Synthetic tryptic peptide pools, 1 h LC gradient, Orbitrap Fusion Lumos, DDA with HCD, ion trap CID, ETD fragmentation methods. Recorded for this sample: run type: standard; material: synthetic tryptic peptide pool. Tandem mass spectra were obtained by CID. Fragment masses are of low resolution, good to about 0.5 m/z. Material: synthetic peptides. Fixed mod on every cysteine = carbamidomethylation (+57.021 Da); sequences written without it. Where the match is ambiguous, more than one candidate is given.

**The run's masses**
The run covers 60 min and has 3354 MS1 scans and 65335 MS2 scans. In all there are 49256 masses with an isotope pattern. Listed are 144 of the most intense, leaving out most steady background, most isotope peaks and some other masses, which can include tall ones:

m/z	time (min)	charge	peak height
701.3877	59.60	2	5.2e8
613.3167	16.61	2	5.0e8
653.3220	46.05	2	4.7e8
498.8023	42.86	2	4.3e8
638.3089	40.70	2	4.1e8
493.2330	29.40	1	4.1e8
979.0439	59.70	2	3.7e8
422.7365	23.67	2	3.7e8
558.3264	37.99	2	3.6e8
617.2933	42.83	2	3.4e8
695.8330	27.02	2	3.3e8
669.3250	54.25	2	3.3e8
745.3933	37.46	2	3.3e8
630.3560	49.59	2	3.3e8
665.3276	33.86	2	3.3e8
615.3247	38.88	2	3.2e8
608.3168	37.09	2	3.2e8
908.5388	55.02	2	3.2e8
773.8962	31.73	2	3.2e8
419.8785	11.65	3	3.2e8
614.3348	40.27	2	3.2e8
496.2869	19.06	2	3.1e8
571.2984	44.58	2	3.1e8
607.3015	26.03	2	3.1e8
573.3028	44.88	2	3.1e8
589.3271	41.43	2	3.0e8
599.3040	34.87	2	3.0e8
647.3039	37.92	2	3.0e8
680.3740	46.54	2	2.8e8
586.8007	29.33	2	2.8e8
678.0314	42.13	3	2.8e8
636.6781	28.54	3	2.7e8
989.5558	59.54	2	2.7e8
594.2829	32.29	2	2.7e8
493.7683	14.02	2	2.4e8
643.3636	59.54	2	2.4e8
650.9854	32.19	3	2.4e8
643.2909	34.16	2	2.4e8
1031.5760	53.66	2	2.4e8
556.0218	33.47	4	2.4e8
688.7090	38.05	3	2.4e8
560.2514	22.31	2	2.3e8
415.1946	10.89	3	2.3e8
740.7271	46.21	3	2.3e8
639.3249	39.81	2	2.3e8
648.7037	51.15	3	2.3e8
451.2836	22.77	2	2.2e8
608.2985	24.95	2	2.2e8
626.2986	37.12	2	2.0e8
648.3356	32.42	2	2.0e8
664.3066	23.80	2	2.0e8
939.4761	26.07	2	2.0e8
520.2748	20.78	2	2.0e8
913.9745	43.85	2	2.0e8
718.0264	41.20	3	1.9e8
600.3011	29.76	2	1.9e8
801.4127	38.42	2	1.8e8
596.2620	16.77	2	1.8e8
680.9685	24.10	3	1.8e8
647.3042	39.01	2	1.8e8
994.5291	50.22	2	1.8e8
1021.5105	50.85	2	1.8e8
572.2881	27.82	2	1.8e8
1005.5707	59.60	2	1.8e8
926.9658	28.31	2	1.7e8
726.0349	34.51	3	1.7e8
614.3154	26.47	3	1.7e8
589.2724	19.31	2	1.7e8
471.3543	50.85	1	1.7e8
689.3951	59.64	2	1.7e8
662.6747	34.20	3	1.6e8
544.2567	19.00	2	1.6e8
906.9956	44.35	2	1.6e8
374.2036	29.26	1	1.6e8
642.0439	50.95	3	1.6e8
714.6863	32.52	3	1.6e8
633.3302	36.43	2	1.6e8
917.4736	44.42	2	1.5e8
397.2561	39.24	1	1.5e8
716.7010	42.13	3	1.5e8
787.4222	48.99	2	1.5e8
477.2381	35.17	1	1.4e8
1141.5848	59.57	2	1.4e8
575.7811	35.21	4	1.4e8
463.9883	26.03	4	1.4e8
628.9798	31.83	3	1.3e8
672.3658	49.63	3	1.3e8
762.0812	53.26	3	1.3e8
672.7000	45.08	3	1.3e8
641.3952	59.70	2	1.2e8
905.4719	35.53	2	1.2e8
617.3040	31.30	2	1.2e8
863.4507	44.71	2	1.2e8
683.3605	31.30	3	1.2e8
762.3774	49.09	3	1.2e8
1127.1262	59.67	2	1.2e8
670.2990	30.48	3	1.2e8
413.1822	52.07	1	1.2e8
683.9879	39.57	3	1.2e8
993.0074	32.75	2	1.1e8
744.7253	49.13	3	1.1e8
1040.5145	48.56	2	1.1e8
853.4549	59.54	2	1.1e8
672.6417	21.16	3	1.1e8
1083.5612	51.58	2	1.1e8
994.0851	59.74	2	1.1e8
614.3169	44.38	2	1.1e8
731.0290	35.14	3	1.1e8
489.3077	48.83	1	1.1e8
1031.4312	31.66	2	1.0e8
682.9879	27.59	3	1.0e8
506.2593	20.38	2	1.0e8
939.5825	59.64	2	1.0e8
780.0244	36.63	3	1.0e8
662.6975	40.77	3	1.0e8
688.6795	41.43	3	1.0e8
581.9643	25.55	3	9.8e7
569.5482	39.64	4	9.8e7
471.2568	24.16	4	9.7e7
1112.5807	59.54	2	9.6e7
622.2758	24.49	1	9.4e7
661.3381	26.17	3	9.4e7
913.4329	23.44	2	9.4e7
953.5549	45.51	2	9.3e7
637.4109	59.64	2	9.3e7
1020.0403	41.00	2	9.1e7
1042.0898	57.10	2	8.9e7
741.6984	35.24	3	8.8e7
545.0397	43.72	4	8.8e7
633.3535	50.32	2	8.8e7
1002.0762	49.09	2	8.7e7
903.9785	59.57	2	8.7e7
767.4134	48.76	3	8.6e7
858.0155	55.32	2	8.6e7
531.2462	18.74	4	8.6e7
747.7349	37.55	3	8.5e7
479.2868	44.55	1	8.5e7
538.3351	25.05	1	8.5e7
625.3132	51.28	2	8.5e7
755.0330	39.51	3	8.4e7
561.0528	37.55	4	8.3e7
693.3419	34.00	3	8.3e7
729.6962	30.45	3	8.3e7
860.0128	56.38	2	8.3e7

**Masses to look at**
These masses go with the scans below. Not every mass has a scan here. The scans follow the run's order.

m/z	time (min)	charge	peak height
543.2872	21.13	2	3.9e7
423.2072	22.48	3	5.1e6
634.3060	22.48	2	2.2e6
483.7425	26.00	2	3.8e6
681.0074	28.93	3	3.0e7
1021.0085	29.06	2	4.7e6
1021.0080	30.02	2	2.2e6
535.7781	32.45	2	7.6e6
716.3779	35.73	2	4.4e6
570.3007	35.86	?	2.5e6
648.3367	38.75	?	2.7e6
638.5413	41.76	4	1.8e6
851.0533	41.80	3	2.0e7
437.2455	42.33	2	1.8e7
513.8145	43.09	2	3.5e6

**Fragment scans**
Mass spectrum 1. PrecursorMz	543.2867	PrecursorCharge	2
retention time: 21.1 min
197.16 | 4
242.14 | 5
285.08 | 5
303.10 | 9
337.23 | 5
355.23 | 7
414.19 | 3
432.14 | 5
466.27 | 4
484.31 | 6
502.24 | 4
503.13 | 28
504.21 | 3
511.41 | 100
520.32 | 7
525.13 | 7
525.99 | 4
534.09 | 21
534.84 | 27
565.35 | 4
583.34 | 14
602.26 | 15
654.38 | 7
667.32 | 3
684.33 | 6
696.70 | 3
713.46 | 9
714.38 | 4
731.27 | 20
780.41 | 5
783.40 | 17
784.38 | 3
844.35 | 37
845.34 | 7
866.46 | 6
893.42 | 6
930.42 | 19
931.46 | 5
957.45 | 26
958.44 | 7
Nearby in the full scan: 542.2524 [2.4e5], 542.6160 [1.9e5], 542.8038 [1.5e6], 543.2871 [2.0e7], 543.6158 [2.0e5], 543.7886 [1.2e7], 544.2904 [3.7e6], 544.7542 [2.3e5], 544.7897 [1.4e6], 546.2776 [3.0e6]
Peptide matches:
1) KLIEVAEM[+15.9949]H: very strong
Fragment ions: 303.10 is y2, 432.14 is y3, 503.13 is y4, 602.26 is y5, 731.27 is y6, 844.35 is y7, 957.45 is y8, 242.14 is b2, 355.23 is b3, 484.31 is b4, 583.34 is b5, 654.38 is b6, 783.40 is b7, 930.42 is b8, 285.08 is y2-H2O, 337.23 is b3-H2O, 466.27 is b4-H2O, 565.35 is b5-H2O, 534.09 is precursor-H2O(2+), 504.21 is y4 isotope, 784.38 is b7 isotope, 845.34 is y7 isotope, 931.46 is b8 isotope, 958.44 is y8 isotope

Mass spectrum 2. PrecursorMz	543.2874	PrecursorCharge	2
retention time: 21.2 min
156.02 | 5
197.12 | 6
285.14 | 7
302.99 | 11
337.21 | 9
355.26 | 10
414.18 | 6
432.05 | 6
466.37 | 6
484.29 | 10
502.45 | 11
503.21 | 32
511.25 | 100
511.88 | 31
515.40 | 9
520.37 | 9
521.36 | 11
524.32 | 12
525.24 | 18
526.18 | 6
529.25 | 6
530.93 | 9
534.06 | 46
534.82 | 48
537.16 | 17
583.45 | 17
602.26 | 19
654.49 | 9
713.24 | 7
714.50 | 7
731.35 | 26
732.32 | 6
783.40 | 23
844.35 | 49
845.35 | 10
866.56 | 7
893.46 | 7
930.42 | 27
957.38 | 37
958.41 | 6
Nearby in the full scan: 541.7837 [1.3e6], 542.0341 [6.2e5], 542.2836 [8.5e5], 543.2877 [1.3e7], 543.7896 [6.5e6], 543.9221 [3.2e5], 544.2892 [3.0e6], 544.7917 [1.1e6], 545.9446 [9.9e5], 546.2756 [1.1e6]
The same precursor as scan 1 and at about the same time. Recurring here: scan 1's b8, y2, y3, y4, y5, y6, y7 and y8.
Peptide matches:
1) KLIEVAEM[+15.9949]H: very strong
Fragment ions: 156.02 is y1, 302.99 is y2, 432.05 is y3, 503.21 is y4, 602.26 is y5, 731.35 is y6, 844.35 is y7, 957.38 is y8, 355.26 is b3, 484.29 is b4, 583.45 is b5, 654.49 is b6, 783.40 is b7, 930.42 is b8, 285.14 is y2-H2O, 414.18 is y3-H2O, 713.24 is y6-H2O, 337.21 is b3-H2O, 466.37 is b4-H2O, 534.06 is precursor-H2O(2+), 732.32 is y6 isotope, 845.35 is y7 isotope, 958.41 is y8 isotope

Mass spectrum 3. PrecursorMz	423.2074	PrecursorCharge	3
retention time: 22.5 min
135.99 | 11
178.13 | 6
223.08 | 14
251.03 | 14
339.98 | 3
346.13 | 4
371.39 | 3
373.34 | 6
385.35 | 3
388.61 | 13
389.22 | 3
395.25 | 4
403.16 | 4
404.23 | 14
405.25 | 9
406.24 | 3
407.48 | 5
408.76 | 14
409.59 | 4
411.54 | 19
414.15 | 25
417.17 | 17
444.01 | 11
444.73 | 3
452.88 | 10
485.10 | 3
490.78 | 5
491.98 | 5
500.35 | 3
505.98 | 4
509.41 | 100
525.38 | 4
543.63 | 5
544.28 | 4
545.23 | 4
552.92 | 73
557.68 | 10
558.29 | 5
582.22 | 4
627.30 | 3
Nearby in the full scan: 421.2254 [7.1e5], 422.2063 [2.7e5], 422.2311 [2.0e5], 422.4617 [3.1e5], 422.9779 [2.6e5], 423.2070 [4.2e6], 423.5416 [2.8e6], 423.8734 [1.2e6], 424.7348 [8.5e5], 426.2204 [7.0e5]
Peptide matches:
1) YSLQGHGFGSSK: very strong
Fragment ions: 525.38 is y5, 582.22 is y6, 388.61 is y8(2+), 452.88 is y9(2+), 509.41 is y10(2+), 552.92 is y11(2+), 251.03 is b2, 346.13 is b3-H2O, 223.08 is a2, 417.17 is precursor-H2O(3+), 135.99 is imm(Y)

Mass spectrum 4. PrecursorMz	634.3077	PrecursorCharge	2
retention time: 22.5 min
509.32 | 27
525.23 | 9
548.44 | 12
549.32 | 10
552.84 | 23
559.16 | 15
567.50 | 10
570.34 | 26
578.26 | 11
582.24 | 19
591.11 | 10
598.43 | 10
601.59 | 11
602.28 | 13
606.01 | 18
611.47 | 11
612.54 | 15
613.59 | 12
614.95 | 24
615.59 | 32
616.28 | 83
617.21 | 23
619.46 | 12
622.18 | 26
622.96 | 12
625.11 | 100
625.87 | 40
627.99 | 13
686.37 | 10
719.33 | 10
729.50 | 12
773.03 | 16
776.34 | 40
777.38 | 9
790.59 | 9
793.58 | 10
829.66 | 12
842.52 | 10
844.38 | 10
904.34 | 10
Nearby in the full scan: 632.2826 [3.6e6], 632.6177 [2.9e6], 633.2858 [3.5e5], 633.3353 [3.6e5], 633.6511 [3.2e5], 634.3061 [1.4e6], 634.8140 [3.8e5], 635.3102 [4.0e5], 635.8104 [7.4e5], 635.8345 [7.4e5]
Peptide matches:
1) YSLQGHGFGSSK: very strong
Fragment ions: 525.23 is y5, 582.24 is y6, 719.33 is y7, 776.34 is y8, 904.34 is y9, 686.37 is b6, 625.11 is precursor-H2O(2+), 777.38 is y8 isotope

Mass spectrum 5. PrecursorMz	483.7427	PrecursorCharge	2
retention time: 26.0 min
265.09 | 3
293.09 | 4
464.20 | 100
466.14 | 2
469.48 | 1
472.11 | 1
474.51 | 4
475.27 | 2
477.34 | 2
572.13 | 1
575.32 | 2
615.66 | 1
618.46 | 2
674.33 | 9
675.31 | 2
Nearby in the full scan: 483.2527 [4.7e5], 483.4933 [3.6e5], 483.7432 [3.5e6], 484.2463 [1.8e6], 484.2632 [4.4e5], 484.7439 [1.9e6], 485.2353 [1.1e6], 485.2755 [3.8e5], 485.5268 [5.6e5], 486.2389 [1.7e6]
Peptide matches:
1) YEVDIEAK: moderate
Fragment ions: 674.33 is y6, 293.09 is b2, 265.09 is a2, 675.31 is y6 isotope

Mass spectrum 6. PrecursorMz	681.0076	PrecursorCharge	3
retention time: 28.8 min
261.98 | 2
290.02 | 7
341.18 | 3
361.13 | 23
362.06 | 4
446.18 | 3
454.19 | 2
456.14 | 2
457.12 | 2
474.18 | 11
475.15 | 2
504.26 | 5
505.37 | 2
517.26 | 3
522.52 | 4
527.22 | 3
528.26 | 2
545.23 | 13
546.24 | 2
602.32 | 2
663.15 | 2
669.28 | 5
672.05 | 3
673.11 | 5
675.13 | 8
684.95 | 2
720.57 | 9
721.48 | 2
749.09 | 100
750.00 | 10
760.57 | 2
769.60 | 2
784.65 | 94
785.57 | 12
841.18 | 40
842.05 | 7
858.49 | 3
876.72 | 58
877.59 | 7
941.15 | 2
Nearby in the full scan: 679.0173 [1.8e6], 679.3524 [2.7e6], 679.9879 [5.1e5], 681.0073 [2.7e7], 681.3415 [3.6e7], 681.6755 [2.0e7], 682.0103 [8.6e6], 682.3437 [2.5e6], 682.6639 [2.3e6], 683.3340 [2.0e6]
Peptide matches:
1) CEALAGAPLDNAPKEYPPK: very strong
Fragment ions: 341.18 is y3, 504.26 is y4, 858.49 is y7, 684.95 is y12(2+), 720.57 is y13(2+), 749.09 is y14(2+), 784.65 is y15(2+), 841.18 is y16(2+), 876.72 is y17(2+), 290.02 is b2, 361.13 is b3, 474.18 is b4, 545.23 is b5, 602.32 is b6, 769.60 is b15(2+), 527.22 is b5-H2O, 261.98 is a2, 446.18 is a4, 362.06 is b3 isotope, 475.15 is b4 isotope, 505.37 is y4 isotope, 546.24 is b5 isotope

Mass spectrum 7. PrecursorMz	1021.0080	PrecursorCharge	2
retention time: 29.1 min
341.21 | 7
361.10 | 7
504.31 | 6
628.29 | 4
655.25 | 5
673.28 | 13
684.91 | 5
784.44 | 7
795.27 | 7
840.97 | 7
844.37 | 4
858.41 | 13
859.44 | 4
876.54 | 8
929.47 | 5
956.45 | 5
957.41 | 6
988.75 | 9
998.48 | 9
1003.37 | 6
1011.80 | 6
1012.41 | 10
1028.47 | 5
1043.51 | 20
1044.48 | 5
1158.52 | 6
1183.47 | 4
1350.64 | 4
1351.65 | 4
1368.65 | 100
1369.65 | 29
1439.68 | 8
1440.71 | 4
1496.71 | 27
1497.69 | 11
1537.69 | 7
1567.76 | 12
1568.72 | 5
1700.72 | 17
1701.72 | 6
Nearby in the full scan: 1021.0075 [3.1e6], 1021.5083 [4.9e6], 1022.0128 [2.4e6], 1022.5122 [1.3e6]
The same neutral mass as scan 6, at another charge and at about the same time. The peaks in common include that scan's b3, y3, y4, y7, y12(2+), y15(2+), y16(2+) and y17(2+).
Peptide matches:
1) CEALAGAPLDNAPKEYPPK: very strong
Fragment ions: 341.21 is y3, 504.31 is y4, 858.41 is y7, 929.47 is y8, 1043.51 is y9, 1158.52 is y10, 1368.65 is y12, 684.91 is y12(2+), 1439.68 is y13, 1496.71 is y14, 1567.76 is y15, 784.44 is y15(2+), 840.97 is y16(2+), 876.54 is y17(2+), 361.10 is b3, 673.28 is b7, 998.48 is b10, 1183.47 is b12, 1537.69 is b15, 1700.72 is b16, 1350.64 is y12-H2O, 1351.65 is y12-NH3, 655.25 is b7-H2O, 859.44 is y7 isotope, 1044.48 is y9 isotope, 1369.65 is y12 isotope, 1440.71 is y13 isotope, 1497.69 is y14 isotope, 1568.72 is y15 isotope, 1701.72 is b16 isotope

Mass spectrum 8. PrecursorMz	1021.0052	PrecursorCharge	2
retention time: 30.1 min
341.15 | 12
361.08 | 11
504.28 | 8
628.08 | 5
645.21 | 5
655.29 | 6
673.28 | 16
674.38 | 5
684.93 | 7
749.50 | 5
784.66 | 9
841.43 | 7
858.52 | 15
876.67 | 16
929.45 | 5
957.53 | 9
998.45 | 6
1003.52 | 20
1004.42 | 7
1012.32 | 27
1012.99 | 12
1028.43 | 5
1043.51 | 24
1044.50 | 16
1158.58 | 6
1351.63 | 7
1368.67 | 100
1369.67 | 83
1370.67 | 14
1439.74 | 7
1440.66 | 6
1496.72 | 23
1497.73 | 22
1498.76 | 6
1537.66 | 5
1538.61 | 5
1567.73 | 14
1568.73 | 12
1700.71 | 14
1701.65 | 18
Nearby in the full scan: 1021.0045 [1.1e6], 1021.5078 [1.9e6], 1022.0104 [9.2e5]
Same neutral mass as scan 6, at another charge. The peaks in common include scan 6's b3, y3, y4, y7, y12(2+), y15(2+) and y17(2+).
Peptide matches:
1) CEALAGAPLDNAPKEYPPK: very strong
Fragment ions: 341.15 is y3, 504.28 is y4, 858.52 is y7, 929.45 is y8, 1043.51 is y9, 1158.58 is y10, 1368.67 is y12, 684.93 is y12(2+), 1439.74 is y13, 1496.72 is y14, 1567.73 is y15, 784.66 is y15(2+), 876.67 is y17(2+), 361.08 is b3, 673.28 is b7, 998.45 is b10, 1537.66 is b15, 1700.71 is b16, 841.43 is y7-NH3, 1351.63 is y12-NH3, 655.29 is b7-H2O, 645.21 is a7, 1012.99 is precursor-NH3(2+), 674.38 is b7 isotope, 1044.50 is y9 isotope, 1369.67 is y12 isotope, 1440.66 is y13 isotope, 1497.73 is y14 isotope, 1538.61 is b15 isotope, 1568.73 is y15 isotope, 1701.65 is b16 isotope

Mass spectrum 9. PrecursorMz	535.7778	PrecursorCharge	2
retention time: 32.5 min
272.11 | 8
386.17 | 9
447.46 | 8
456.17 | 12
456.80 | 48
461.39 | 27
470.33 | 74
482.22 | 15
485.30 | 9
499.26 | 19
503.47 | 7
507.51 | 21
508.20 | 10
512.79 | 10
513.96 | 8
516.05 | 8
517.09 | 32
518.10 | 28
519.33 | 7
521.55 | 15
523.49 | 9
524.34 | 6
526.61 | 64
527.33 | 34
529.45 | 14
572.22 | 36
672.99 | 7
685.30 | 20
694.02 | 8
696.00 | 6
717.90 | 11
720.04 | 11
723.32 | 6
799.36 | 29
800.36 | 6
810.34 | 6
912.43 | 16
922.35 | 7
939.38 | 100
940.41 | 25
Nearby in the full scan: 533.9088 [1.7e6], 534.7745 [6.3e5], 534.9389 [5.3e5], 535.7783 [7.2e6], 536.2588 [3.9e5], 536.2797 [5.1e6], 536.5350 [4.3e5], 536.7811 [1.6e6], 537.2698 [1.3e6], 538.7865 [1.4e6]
Peptide matches:
1) SALNLSHSEL: very strong
Fragment ions: 485.30 is y4, 572.22 is y5, 685.30 is y6, 799.36 is y7, 912.43 is y8, 456.80 is y8(2+), 272.11 is b3, 386.17 is b4, 499.26 is b5, 723.32 is b7, 810.34 is b8, 939.38 is b9, 470.33 is b9(2+), 482.22 is b5-NH3, 922.35 is b9-NH3, 526.61 is precursor-H2O(2+), 800.36 is y7 isotope, 940.41 is b9 isotope

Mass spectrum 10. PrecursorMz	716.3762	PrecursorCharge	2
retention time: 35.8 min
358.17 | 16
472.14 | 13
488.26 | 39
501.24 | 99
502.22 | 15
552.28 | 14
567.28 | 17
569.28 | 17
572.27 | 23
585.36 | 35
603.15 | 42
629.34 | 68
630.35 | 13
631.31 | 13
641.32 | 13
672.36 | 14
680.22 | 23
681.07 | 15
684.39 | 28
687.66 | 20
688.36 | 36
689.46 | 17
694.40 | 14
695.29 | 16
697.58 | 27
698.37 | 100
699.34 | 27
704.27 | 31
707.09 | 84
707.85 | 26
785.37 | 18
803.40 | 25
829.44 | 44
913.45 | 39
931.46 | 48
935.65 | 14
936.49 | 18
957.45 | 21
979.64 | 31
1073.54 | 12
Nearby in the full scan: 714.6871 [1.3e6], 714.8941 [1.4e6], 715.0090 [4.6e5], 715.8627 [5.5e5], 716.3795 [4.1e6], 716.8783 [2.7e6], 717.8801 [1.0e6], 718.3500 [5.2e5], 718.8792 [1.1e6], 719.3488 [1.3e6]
Peptide matches:
1) SLSSDILSGAPTAGR: strong
Fragment ions: 501.24 is y5, 572.27 is y6, 629.34 is y7, 829.44 is y9, 603.15 is b6, 803.40 is b8, 931.46 is b10, 472.14 is b5-H2O, 585.36 is b6-H2O, 698.37 is b7-H2O, 785.37 is b8-H2O, 913.45 is b10-H2O, 707.09 is precursor-H2O(2+), 502.22 is y5 isotope, 630.35 is y7 isotope

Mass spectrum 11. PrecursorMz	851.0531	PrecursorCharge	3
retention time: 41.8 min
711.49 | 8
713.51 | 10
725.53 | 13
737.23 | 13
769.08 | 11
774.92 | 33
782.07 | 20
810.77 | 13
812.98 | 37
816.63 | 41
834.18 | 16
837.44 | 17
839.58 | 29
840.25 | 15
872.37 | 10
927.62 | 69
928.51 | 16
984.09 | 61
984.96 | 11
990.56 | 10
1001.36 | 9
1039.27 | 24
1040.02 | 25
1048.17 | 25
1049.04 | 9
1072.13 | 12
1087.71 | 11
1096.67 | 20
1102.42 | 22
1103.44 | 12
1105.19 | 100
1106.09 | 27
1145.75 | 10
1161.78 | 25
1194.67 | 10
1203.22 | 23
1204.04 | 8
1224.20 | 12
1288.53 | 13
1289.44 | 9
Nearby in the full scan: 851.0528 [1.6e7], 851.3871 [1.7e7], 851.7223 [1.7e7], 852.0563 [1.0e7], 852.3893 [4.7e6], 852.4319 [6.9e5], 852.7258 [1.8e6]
Peptide matches:
1) DNLNQLYQHHWTEWNYFDK: very strong
Fragment ions: 872.37 is y6, 1001.36 is y7, 1102.42 is y8, 1288.53 is y9, 713.51 is y10(2+), 782.07 is y11(2+), 927.62 is y13(2+), 984.09 is y14(2+), 1048.17 is y15(2+), 1105.19 is y16(2+), 737.23 is y16(3+), 1161.78 is y17(2+), 774.92 is y17(3+), 812.98 is y18(3+), 725.53 is b11(2+), 840.25 is b13(2+), 990.56 is b15(2+), 1072.13 is b16(2+), 1145.75 is b17(2+), 1203.22 is b18(2+), 1103.44 is y8 isotope, 1289.44 is y9 isotope

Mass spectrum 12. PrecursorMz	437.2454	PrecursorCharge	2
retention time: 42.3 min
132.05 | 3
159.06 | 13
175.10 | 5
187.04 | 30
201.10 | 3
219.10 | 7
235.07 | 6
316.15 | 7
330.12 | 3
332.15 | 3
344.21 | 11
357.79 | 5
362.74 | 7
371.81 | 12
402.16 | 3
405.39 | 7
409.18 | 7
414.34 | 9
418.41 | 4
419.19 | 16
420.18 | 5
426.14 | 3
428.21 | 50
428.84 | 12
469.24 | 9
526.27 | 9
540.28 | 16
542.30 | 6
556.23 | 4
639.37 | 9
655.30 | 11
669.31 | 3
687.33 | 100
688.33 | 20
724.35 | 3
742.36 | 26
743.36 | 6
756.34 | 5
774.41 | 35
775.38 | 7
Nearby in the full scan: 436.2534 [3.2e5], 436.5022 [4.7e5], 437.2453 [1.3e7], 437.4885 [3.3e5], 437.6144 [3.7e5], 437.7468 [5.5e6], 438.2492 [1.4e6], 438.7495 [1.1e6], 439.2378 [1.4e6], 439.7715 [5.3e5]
Peptide matches:
1) VSFAHLSL: very strong
Fragment ions: 132.05 is y1, 219.10 is y2, 332.15 is y3, 469.24 is y4, 235.07 is y4(2+), 540.28 is y5, 687.33 is y6, 344.21 is y6(2+), 774.41 is y7, 187.04 is b2, 542.30 is b5, 655.30 is b6, 742.36 is b7, 371.81 is b7(2+), 201.10 is y2-H2O, 669.31 is y6-H2O, 756.34 is y7-H2O, 316.15 is b3-H2O, 724.35 is b7-H2O, 159.06 is a2, 428.21 is precursor-H2O(2+), 688.33 is y6 isotope, 743.36 is b7 isotope, 775.38 is y7 isotope

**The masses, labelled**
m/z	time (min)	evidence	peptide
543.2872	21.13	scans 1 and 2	KLIEVAEM[+15.9949]H
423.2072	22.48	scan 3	YSLQGHGFGSSK
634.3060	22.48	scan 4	YSLQGHGFGSSK
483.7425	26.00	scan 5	YEVDIEAK (uncertain)
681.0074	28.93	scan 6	CEALAGAPLDNAPKEYPPK
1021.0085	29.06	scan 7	CEALAGAPLDNAPKEYPPK
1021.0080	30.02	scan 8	CEALAGAPLDNAPKEYPPK
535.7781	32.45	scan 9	SALNLSHSEL
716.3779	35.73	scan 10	SLSSDILSGAPTAGR
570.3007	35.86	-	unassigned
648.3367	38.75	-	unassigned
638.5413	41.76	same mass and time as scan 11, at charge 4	DNLNQLYQHHWTEWNYFDK
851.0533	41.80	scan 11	DNLNQLYQHHWTEWNYFDK
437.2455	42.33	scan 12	VSFAHLSL
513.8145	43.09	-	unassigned